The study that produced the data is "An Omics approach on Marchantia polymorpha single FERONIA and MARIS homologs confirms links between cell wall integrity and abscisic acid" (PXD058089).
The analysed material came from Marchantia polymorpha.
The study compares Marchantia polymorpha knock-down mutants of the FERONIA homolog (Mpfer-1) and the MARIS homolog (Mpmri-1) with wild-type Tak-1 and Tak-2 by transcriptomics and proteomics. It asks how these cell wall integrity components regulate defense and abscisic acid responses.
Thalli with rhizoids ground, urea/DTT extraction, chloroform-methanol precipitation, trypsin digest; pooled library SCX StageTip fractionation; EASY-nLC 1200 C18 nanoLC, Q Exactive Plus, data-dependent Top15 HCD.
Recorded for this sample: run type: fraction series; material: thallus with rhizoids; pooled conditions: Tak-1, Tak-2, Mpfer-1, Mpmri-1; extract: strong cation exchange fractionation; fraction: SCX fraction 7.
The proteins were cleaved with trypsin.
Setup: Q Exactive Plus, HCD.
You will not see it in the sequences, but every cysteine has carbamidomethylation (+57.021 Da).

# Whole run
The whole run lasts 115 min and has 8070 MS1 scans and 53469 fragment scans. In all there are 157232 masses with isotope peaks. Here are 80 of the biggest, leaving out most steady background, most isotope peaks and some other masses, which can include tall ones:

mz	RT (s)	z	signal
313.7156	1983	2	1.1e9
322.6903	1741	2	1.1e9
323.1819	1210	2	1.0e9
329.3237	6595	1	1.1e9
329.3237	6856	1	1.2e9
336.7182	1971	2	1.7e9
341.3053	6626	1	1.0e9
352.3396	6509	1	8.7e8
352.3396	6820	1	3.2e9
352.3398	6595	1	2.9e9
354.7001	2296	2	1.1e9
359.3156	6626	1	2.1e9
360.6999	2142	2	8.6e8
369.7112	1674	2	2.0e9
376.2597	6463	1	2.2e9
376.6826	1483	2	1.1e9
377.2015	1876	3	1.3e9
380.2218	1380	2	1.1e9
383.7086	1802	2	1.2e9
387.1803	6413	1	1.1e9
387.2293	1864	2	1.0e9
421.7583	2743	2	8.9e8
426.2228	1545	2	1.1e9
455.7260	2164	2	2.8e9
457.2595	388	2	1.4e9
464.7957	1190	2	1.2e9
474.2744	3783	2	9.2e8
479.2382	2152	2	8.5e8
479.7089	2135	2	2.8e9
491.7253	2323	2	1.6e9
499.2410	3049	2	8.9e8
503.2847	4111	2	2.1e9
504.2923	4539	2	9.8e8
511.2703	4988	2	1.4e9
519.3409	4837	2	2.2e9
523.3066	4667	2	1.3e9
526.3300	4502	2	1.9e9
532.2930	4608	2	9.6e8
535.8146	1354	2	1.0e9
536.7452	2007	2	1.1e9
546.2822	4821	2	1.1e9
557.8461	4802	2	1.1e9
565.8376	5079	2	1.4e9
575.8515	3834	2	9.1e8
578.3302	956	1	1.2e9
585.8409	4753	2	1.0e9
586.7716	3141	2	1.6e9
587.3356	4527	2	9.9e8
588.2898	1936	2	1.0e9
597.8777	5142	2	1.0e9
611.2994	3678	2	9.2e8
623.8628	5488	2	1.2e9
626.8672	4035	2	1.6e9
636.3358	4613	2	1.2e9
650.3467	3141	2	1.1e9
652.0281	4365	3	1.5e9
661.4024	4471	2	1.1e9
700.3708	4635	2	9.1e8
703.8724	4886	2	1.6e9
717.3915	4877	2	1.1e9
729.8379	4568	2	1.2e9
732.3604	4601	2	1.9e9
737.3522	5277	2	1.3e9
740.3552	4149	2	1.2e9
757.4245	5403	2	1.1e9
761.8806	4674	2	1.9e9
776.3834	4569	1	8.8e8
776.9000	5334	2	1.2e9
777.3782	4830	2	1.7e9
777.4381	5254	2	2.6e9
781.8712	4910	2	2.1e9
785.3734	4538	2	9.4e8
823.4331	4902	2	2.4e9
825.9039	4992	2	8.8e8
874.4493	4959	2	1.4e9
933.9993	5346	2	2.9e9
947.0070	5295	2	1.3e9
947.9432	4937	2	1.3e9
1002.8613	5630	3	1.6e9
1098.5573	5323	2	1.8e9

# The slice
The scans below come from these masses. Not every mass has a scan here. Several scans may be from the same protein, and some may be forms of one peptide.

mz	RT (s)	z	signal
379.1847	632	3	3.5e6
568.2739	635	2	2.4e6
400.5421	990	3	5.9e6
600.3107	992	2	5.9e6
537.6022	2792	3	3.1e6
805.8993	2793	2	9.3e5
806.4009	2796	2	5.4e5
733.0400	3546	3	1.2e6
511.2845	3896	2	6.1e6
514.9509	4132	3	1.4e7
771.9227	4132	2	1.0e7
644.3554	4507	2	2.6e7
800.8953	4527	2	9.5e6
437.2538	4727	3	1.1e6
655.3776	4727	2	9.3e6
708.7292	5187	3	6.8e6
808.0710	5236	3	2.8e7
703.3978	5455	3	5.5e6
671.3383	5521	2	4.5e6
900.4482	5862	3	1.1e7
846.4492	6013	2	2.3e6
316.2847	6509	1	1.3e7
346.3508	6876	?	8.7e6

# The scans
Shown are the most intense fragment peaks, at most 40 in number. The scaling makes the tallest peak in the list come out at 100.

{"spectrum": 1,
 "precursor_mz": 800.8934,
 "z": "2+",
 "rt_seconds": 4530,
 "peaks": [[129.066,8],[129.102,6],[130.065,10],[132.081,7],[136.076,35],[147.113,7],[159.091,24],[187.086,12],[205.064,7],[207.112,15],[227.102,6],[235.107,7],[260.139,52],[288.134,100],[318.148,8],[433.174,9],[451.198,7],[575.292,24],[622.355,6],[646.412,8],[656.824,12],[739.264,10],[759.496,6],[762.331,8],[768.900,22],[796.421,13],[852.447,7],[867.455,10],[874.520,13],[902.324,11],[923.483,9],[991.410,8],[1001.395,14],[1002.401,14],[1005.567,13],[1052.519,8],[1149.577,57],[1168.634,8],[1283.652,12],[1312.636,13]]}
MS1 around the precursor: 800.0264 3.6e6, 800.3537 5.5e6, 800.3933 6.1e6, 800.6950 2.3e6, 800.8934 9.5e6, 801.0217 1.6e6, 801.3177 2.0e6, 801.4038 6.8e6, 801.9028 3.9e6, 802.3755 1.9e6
Peak annotations:
147.113 → y1+
622.355 → y5+
852.447 → y7+
923.483 → y8+
1052.519 → y9+
1149.577 → y10+
575.292 → y10++
1312.636 → y11+
656.824 → y11++
288.134 → b2+
451.198 → b3+
129.102 → y1-H2O+
260.139 → a2+
207.112 → internal AY-CO
227.102 → internal PE
235.107 → internal AY
136.076 → imm Y
159.091 → imm W
ID: TWYPEATEAYIQK picked at isotope +1
Match confidence: confident, 99%
Source protein: Inositol polyphosphate multikinase (Mp_1g22660, A0AAF6AT71)

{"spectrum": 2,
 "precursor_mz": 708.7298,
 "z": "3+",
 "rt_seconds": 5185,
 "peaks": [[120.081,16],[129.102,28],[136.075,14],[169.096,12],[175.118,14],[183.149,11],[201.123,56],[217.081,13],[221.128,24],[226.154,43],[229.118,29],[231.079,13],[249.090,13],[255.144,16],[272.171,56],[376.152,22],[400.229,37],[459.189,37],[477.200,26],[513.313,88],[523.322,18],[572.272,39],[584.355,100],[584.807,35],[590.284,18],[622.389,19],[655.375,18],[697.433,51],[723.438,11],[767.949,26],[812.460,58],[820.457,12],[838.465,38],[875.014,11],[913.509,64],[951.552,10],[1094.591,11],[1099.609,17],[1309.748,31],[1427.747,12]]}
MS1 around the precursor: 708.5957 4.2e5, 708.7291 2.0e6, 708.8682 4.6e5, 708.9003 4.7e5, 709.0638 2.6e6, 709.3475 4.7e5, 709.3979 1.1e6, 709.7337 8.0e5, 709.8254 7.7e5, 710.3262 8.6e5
Peak annotations:
175.118 → y1+
272.171 → y2+
400.229 → y3+
513.313 → y4+
584.355 → y5+
697.433 → y6+
812.460 → y7+
913.509 → y8+
1099.609 → y10+
1309.748 → y12+
655.375 → y12++
767.949 → y14++
875.014 → y16++
229.118 → b2+
376.152 → b3+
477.200 → b4+
590.284 → b5+
1427.747 → b13+
255.144 → y2-NH3+
459.189 → b4-H2O+
572.272 → b5-H2O+
1094.591 → b10-H2O+
201.123 → a2+
217.081 → internal TD
226.154 → internal PK
231.079 → internal M(+15.99)T-H2O
249.090 → internal M(+15.99)T
523.322 → internal PKPLS
622.389 → internal PKPLSV
ID: DLM(+15.99)TLPKPLSVTDLALQPR
Match confidence: confident, 99%
Source protein: arogenate dehydratase (AXG93_868s1220, A0A176VK31)

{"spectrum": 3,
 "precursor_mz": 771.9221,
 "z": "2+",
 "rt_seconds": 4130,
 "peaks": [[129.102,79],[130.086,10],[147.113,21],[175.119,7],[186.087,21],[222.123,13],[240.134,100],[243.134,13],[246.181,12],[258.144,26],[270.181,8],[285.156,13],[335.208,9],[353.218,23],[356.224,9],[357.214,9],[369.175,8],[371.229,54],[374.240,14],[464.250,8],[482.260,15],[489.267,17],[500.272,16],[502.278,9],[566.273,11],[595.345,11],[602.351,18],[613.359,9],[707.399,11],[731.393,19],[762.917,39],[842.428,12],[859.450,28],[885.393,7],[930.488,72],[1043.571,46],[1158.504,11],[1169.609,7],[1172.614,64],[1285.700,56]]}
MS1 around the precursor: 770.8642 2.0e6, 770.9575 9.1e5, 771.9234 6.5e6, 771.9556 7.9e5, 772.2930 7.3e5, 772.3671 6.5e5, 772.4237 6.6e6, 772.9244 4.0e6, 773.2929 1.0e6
Peak annotations:
147.113 → y1+
246.181 → y2+
374.240 → y3+
489.267 → y4+
602.351 → y5+
731.393 → y6+
859.450 → y7+
930.488 → y8+
1043.571 → y9+
1172.614 → y10+
1285.700 → y11+
707.399 → y12++
258.144 → b2+
371.229 → b3+
500.272 → b4+
613.359 → b5+
1169.609 → b10+
129.102 → y1-H2O+
130.086 → y1-NH3+
357.214 → y3-NH3+
842.428 → y7-NH3+
240.134 → b2-H2O+
353.218 → b3-H2O+
482.260 → b4-H2O+
595.345 → b5-H2O+
762.917 → p-H2O++
243.134 → internal IE
ID: EKIELAQELDQVK
Match confidence: confident, 99%
Source protein: GB1/RHD3-type G domain-containing protein (Mp_5g01230, A0AAF6BDQ5)

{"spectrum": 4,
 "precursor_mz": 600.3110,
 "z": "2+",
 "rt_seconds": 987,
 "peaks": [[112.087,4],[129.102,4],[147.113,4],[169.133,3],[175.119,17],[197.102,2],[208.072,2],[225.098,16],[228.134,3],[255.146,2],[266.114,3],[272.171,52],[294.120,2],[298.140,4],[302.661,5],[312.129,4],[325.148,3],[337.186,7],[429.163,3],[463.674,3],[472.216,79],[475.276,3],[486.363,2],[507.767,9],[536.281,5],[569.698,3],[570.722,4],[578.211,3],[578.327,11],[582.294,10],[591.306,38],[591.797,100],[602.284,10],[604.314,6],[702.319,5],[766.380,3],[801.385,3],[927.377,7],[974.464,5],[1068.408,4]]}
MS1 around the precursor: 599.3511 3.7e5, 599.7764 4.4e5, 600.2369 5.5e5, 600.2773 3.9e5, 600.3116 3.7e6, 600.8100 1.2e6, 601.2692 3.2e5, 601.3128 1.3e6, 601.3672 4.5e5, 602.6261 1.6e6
Peak annotations:
175.119 → y1+
475.276 → y4+
604.314 → y5+
302.661 → y5++
507.767 → y9++
536.281 → y10++
702.319 → y6-NH3+
801.385 → y7-NH3+
266.114 → b3-NH3+
255.146 → a3+
591.306 → p-H2O++
591.797 → p-NH3++
112.087 → imm R-NH3
ID: QGPVVDESGRR
Match confidence: confident, 99%
Source protein: Inositol polyphosphate multikinase (Mp_1g22660, A0AAF6AT71)

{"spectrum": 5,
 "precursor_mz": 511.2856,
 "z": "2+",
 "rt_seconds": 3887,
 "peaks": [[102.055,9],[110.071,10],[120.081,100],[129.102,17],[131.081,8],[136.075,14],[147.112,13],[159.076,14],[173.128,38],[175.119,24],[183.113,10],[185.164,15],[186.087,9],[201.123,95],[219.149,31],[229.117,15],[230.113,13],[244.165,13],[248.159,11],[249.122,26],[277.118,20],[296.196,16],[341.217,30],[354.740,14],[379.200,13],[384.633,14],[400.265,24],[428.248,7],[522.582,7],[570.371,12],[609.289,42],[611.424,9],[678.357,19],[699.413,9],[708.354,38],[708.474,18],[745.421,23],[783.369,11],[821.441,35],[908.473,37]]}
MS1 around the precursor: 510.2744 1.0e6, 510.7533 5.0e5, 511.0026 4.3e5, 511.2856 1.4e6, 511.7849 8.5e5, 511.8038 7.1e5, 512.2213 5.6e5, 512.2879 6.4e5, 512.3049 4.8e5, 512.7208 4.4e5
Peak annotations:
147.112 → y1+
248.159 → y2+
379.200 → y3+
609.289 → y5+
708.354 → y6+
821.441 → y7+
908.473 → y8+
201.123 → b2+
129.102 → y1-H2O+
183.113 → b2-H2O+
296.196 → b3-H2O+
173.128 → a2+
102.055 → imm E
ID: LSLVTEMTK
Match confidence: confident, 99%
Source protein: GB1/RHD3-type G domain-containing protein (Mp_5g01230, A0AAF6BDQ5)

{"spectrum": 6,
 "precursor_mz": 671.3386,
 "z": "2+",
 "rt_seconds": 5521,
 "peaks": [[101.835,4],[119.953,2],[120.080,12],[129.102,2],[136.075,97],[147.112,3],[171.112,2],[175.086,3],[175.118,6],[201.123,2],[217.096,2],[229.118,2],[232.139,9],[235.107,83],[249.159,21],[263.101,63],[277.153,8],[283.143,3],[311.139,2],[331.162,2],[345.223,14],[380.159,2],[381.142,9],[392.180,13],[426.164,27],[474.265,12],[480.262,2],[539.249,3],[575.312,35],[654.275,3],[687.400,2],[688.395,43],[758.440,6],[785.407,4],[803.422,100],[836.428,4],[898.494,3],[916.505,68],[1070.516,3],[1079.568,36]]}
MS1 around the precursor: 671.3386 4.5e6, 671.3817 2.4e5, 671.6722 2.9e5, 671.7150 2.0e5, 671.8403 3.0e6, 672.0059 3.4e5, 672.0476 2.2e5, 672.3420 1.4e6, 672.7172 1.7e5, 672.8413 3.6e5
Peak annotations:
175.118 → y1+
232.139 → y2+
345.223 → y3+
474.265 → y4+
575.312 → y5+
688.395 → y6+
803.422 → y7+
916.505 → y8+
1079.568 → y9+
263.101 → b2+
426.164 → b3+
539.249 → b4+
654.275 → b5+
785.407 → y7-H2O+
898.494 → y8-H2O+
235.107 → a2+
171.112 → internal LG
201.123 → internal LD-CO
229.118 → internal LD
249.159 → internal YL-CO
277.153 → internal YL
283.143 → internal FY-CO
311.139 → internal FY
392.180 → internal YLD
120.080 → imm F
136.075 → imm Y
ID: DFYLDLTELGR
Match confidence: confident, 99%
Source protein: GB1/RHD3-type G domain-containing protein (Mp_5g01230, A0AAF6BDQ5)

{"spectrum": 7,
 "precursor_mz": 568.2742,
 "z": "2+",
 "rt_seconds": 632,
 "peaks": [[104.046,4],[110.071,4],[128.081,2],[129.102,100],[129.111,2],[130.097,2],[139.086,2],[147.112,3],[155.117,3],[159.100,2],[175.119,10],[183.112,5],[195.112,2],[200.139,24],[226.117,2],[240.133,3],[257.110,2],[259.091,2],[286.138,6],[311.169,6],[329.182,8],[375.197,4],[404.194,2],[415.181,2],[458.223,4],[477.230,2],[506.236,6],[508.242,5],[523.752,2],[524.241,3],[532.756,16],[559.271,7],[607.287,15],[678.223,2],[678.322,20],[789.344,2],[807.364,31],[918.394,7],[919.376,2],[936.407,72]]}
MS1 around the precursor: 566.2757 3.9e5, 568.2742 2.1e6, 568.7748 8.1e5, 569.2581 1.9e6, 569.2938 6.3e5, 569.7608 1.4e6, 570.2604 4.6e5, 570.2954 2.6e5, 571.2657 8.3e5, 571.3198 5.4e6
Peak annotations:
175.119 → y1+
375.197 → y3+
506.236 → y4+
607.287 → y5+
678.322 → y6+
807.364 → y7+
936.407 → y8+
532.756 → y9++
200.139 → b2+
329.182 → b3+
458.223 → b4+
789.344 → y7-H2O+
918.394 → y8-H2O+
919.376 → y8-NH3+
523.752 → y9-H2O++
524.241 → y9-NH3++
183.112 → b2-NH3+
311.169 → b3-H2O+
559.271 → p-H2O++
259.091 → internal EE
ID: AKEEATMAER
Match confidence: confident, 99%
Source protein: GB1/RHD3-type G domain-containing protein (Mp_5g01230, A0AAF6BDQ5)

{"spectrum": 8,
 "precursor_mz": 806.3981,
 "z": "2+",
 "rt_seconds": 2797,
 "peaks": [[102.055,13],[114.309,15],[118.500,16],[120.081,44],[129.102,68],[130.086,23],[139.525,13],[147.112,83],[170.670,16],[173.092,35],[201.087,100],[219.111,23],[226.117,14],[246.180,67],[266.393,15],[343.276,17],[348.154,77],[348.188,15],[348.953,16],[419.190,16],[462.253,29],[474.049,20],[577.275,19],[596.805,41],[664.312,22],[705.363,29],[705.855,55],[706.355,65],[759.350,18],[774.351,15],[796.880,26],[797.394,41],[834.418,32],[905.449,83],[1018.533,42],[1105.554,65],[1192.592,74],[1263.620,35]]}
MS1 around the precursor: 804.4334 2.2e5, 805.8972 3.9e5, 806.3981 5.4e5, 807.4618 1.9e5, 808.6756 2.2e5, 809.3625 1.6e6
Peak annotations:
147.112 → y1+
246.180 → y2+
462.253 → y4+
577.275 → y5+
705.363 → y6+
834.418 → y7+
905.449 → y8+
1018.533 → y9+
1105.554 → y10+
1192.592 → y11+
596.805 → y11++
1263.620 → y12+
705.855 → y13++
201.087 → b2+
348.154 → b3+
419.190 → b4+
129.102 → y1-H2O+
130.086 → y1-NH3+
759.350 → b8-H2O+
173.092 → a2+
796.880 → p-H2O++
797.394 → p-NH3++
219.111 → internal FA
102.055 → imm E
120.081 → imm F
706.355 → y13++ iso1
ID: AEFASSIAEKDSEVK picked at isotope +1
Match confidence: confident, 99%
Source protein: GB1/RHD3-type G domain-containing protein (Mp_5g01230, A0AAF6BDQ5)

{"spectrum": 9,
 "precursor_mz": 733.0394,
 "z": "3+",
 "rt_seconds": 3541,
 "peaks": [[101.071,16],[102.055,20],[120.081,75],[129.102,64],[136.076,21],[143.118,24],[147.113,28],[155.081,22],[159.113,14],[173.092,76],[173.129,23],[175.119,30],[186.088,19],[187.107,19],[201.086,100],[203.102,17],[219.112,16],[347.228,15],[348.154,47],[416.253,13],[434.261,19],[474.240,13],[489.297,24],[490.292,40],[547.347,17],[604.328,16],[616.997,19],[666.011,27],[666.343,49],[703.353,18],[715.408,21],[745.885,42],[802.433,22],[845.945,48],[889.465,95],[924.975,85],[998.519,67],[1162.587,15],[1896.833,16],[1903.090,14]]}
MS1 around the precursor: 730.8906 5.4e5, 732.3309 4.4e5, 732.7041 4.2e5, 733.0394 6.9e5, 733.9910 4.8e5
Peak annotations:
147.113 → y1+
489.297 → y4+
604.328 → y5+
416.253 → y7++
1162.587 → y10+
745.885 → y13++
802.433 → y14++
845.945 → y15++
889.465 → y16++
924.975 → y17++
998.519 → y18++
666.011 → y18+++
201.086 → b2+
348.154 → b3+
129.102 → y1-H2O+
715.408 → y6-NH3+
173.092 → a2+
219.112 → internal FA
101.071 → imm Q
102.055 → imm E
120.081 → imm F
666.343 → y18+++ iso1
ID: AEFASSIAEKDSEVKDLQTK picked at isotope +1
Match confidence: confident, 99%
Source protein: GB1/RHD3-type G domain-containing protein (Mp_5g01230, A0AAF6BDQ5)

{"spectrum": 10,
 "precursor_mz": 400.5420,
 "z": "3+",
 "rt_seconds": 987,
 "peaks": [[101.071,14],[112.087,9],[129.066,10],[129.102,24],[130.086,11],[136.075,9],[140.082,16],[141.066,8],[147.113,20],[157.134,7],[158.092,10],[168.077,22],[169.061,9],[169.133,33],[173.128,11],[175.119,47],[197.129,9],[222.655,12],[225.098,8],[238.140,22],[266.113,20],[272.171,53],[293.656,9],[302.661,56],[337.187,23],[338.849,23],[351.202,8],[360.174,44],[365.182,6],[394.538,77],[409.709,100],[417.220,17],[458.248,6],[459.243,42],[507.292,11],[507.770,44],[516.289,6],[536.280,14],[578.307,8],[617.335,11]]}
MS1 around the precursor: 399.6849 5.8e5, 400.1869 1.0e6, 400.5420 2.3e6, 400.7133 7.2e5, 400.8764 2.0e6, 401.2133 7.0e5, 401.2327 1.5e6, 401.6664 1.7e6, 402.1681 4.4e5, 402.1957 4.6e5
The same neutral mass as scan 4, at another charge and at about the same time. The peaks in common include scan 4's y1+, y5++, y9++ and y10++.
Peak annotations:
175.119 → y1+
238.140 → y4++
302.661 → y5++
360.174 → y6++
409.709 → y7++
459.243 → y8++
507.770 → y9++
338.849 → y9+++
536.280 → y10++
458.248 → y4-NH3+
293.656 → y5-H2O++
168.077 → b2-H2O+
169.061 → b2-NH3+
266.113 → b3-NH3+
365.182 → b4-NH3+
101.071 → a1+
158.092 → a2+
394.538 → p-H2O+++
169.133 → internal PV-CO
197.129 → internal PV
112.087 → imm R-NH3
ID: QGPVVDESGRR
Match confidence: confident, 99%
Source protein: Inositol polyphosphate multikinase (Mp_1g22660, A0AAF6AT71)

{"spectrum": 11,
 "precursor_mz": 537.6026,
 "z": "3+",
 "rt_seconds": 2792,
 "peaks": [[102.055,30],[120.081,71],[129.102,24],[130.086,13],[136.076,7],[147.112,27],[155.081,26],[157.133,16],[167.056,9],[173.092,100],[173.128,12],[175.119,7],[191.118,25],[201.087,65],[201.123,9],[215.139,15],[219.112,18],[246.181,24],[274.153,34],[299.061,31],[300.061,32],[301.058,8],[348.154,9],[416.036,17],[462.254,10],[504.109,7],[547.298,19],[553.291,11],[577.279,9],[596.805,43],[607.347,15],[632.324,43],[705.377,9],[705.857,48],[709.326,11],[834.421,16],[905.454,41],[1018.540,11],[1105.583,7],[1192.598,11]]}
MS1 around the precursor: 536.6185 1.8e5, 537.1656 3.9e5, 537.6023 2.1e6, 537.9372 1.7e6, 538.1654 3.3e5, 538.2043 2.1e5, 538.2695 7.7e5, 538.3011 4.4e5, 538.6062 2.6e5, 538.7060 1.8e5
Peak annotations:
147.112 → y1+
246.181 → y2+
462.254 → y4+
577.279 → y5+
705.377 → y6+
834.421 → y7+
905.454 → y8+
1018.540 → y9+
553.291 → y10++
1192.598 → y11+
596.805 → y11++
632.324 → y12++
705.857 → y13++
201.087 → b2+
348.154 → b3+
129.102 → y1-H2O+
130.086 → y1-NH3+
173.092 → a2+
173.128 → internal SI-CO
191.118 → internal FA-CO
201.123 → internal SI
219.112 → internal FA
102.055 → imm E
120.081 → imm F
ID: AEFASSIAEKDSEVK
Match confidence: confident, 99%
Source protein: GB1/RHD3-type G domain-containing protein (Mp_5g01230, A0AAF6BDQ5)

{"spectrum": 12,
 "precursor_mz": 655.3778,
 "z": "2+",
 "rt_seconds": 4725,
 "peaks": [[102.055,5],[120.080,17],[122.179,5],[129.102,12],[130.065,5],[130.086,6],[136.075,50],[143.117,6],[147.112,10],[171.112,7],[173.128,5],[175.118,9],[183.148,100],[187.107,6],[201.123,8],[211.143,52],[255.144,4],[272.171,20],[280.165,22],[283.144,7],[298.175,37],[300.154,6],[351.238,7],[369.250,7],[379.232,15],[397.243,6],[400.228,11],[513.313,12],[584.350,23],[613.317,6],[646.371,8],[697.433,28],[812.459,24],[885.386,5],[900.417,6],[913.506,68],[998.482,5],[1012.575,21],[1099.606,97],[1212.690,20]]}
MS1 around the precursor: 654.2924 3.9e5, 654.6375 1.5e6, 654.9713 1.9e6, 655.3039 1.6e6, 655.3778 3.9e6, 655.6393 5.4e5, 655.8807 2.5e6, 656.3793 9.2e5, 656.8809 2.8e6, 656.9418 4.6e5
Against scan 2, this peptide measures about 814.43 Da lighter. Recurring here: scan 2's y2+, y3+, y4+, y5+, y6+, y7+, y8+ and y10+. Moved by the same mass: that scan's b13+ to 613.317 (b6+ here).
Peak annotations:
175.118 → y1+
272.171 → y2+
400.228 → y3+
513.313 → y4+
584.350 → y5+
697.433 → y6+
812.459 → y7+
913.506 → y8+
1012.575 → y9+
1099.606 → y10+
1212.690 → y11+
211.143 → b2+
298.175 → b3+
397.243 → b4+
613.317 → b6+
255.144 → y2-NH3+
280.165 → b3-H2O+
379.232 → b4-H2O+
183.148 → a2+
369.250 → a4+
646.371 → p-H2O++
173.128 → internal LS-CO
187.107 → internal SV
201.123 → internal LS
300.154 → internal DLA
ID: PLSVTDLALQPR
Match confidence: confident, 99%
Source protein: arogenate dehydratase (AXG93_868s1220, A0A176VK31)

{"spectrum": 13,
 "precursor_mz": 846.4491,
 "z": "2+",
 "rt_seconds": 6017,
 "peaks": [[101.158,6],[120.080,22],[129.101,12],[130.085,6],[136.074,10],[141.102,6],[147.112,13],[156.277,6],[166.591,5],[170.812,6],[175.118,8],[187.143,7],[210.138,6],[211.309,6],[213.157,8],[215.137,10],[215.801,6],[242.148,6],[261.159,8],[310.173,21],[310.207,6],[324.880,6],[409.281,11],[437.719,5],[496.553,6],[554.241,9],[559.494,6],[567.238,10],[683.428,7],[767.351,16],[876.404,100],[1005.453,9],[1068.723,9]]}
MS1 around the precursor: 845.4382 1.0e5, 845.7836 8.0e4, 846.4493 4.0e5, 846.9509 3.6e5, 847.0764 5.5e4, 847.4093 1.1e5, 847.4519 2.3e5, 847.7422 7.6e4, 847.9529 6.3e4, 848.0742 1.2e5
Peak annotations: -
ID: not identified

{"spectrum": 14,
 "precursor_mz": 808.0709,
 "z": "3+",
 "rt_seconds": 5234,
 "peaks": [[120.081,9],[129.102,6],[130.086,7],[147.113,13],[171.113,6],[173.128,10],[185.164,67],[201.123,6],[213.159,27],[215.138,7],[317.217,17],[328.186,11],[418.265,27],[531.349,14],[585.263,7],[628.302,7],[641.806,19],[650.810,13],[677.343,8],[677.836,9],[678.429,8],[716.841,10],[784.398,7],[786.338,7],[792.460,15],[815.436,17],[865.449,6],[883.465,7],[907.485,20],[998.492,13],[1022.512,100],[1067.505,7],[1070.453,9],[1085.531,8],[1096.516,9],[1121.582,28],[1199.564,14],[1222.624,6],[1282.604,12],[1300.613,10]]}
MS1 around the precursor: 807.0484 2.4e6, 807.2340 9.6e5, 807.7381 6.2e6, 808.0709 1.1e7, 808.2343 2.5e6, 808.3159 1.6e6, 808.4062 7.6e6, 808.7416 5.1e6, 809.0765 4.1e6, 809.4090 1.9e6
Peak annotations:
147.113 → y1+
317.217 → y3+
418.265 → y4+
531.349 → y5+
792.460 → y7+
907.485 → y8+
1022.512 → y9+
1121.582 → y10+
1222.624 → y11+
213.159 → b2+
328.186 → b3+
784.398 → b7+
883.465 → b8+
998.492 → b9+
1085.531 → b10+
1199.564 → b11+
1300.613 → b12+
650.810 → b12++
129.102 → y1-H2O+
130.086 → y1-NH3+
201.123 → y4-NH3++
1096.516 → y20-NH3++
865.449 → b8-H2O+
1067.505 → b10-H2O+
1282.604 → b12-H2O+
641.806 → b12-H2O++
185.164 → a2+
171.113 → internal GL
215.138 → internal LT
120.081 → imm F
ID: LVDFAHTVDSNTVDDNFLTGLK picked at isotope +1
Match confidence: confident, 99%
Source protein: Inositol polyphosphate multikinase (Mp_1g22660, A0AAF6AT71)

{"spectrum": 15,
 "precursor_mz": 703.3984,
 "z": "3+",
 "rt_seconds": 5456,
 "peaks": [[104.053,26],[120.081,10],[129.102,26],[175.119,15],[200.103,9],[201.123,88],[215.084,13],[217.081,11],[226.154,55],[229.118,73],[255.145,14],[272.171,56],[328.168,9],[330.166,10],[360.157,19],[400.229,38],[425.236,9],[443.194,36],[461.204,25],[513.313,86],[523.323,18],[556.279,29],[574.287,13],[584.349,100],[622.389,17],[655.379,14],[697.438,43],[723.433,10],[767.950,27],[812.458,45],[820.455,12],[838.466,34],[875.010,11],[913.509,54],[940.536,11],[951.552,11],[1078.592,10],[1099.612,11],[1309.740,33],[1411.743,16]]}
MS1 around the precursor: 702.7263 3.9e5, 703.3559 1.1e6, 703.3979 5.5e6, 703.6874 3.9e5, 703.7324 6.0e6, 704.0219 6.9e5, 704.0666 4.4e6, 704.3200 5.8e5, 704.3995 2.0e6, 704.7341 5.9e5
Compared with scan 2, the neutral mass is about 15.99 Da lighter. Shared peaks include that scan's y6+, y7+, y8+, y10+, y12+, y12++, y14++ and y16++. Shifted by that mass: scan 2's b3+ to 360.157, b4+ to 461.204, b5+ to 574.287, b13+ to 1411.743.
Peak annotations:
175.119 → y1+
272.171 → y2+
400.229 → y3+
513.313 → y4+
584.349 → y5+
697.438 → y6+
812.458 → y7+
913.509 → y8+
1099.612 → y10+
1309.740 → y12+
655.379 → y12++
767.950 → y14++
875.010 → y16++
940.536 → y17++
229.118 → b2+
360.157 → b3+
461.204 → b4+
574.287 → b5+
1411.743 → b13+
255.145 → y2-NH3+
443.194 → b4-H2O+
556.279 → b5-H2O+
1078.592 → b10-H2O+
201.123 → a2+
217.081 → internal TD
226.154 → internal PK
330.166 → internal TDL
523.323 → internal PKPLS
622.389 → internal PKPLSV
104.053 → imm M
ID: DLMTLPKPLSVTDLALQPR
Match confidence: confident, 99%
Source protein: arogenate dehydratase (AXG93_868s1220, A0A176VK31)

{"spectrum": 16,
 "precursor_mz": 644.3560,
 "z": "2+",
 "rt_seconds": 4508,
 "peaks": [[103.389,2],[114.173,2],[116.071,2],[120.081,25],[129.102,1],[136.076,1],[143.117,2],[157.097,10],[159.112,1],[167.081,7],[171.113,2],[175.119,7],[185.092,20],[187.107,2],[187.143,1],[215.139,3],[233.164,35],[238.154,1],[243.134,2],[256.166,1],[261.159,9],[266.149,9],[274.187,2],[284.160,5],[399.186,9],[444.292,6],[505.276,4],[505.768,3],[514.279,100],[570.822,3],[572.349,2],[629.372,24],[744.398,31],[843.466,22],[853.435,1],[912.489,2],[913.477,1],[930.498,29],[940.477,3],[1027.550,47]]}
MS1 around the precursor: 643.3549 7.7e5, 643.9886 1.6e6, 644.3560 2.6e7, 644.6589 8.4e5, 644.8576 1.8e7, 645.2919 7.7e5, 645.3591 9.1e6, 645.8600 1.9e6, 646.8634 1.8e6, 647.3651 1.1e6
Peak annotations:
175.119 → y1+
274.187 → y2+
444.292 → y4+
572.349 → y5+
629.372 → y6+
744.398 → y7+
843.466 → y8+
930.498 → y9+
1027.550 → y10+
514.279 → y10++
570.822 → y11++
261.159 → b2+
912.489 → y9-H2O+
913.477 → y9-NH3+
505.276 → y10-H2O++
505.768 → y10-NH3++
233.164 → a2+
143.117 → internal GL-CO
157.097 → internal PS-CO
159.112 → internal SV-CO
167.081 → internal PS-H2O
171.113 → internal GL
185.092 → internal PS
187.107 → internal SV
266.149 → internal PSV-H2O
284.160 → internal PSV
399.186 → internal PSVD
120.081 → imm F
ID: FLPSVDGQGLVR
Match confidence: confident, 99%
Source protein: Inositol polyphosphate multikinase (Mp_1g22660, A0AAF6AT71)

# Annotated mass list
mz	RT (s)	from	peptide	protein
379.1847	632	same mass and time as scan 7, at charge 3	AKEEATMAER	GB1/RHD3-type G domain-containing protein (A0AAF6BDQ5)
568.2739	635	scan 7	AKEEATMAER	GB1/RHD3-type G domain-containing protein (A0AAF6BDQ5)
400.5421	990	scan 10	QGPVVDESGRR	Inositol polyphosphate multikinase (A0AAF6AT71)
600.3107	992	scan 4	QGPVVDESGRR	Inositol polyphosphate multikinase (A0AAF6AT71)
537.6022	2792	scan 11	AEFASSIAEKDSEVK	GB1/RHD3-type G domain-containing protein (A0AAF6BDQ5)
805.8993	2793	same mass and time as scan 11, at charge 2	AEFASSIAEKDSEVK	GB1/RHD3-type G domain-containing protein (A0AAF6BDQ5)
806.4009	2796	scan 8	AEFASSIAEKDSEVK picked at isotope +1	GB1/RHD3-type G domain-containing protein (A0AAF6BDQ5)
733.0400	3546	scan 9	AEFASSIAEKDSEVKDLQTK picked at isotope +1	GB1/RHD3-type G domain-containing protein (A0AAF6BDQ5)
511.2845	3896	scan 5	LSLVTEMTK	GB1/RHD3-type G domain-containing protein (A0AAF6BDQ5)
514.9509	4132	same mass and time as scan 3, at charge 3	EKIELAQELDQVK	GB1/RHD3-type G domain-containing protein (A0AAF6BDQ5)
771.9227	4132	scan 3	EKIELAQELDQVK	GB1/RHD3-type G domain-containing protein (A0AAF6BDQ5)
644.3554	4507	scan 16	FLPSVDGQGLVR	Inositol polyphosphate multikinase (A0AAF6AT71)
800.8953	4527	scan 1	TWYPEATEAYIQK picked at isotope +1	Inositol polyphosphate multikinase (A0AAF6AT71)
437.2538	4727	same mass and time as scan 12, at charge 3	PLSVTDLALQPR	arogenate dehydratase (A0A176VK31)
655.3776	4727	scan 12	PLSVTDLALQPR	arogenate dehydratase (A0A176VK31)
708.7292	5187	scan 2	DLM(+15.99)TLPKPLSVTDLALQPR	arogenate dehydratase (A0A176VK31)
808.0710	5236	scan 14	LVDFAHTVDSNTVDDNFLTGLK picked at isotope +1	Inositol polyphosphate multikinase (A0AAF6AT71)
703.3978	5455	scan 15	DLMTLPKPLSVTDLALQPR	arogenate dehydratase (A0A176VK31)
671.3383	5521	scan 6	DFYLDLTELGR	GB1/RHD3-type G domain-containing protein (A0AAF6BDQ5)
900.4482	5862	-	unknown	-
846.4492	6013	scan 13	unknown	-
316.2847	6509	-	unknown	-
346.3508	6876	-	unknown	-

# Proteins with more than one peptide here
- Scans 1, 4, 10, 14 and 16: 4 peptides of Inositol polyphosphate multikinase (Mp_1g22660, A0AAF6AT71). These scans cover residues 47-57, 101-112, 137-149 and 277-298 of its 319 residues.
- Scans 2, 12 and 15: 2 peptides of arogenate dehydratase (AXG93_868s1220, A0A176VK31). These scans cover residues 125-143 of its 477 residues.
- Scans 3, 5, 6, 7, 8, 9 and 11: 6 peptides of GB1/RHD3-type G domain-containing protein (Mp_5g01230, A0AAF6BDQ5). These scans cover residues 193-201, 230-240, 703-722, 824-833 and 862-874 of its 1095 residues.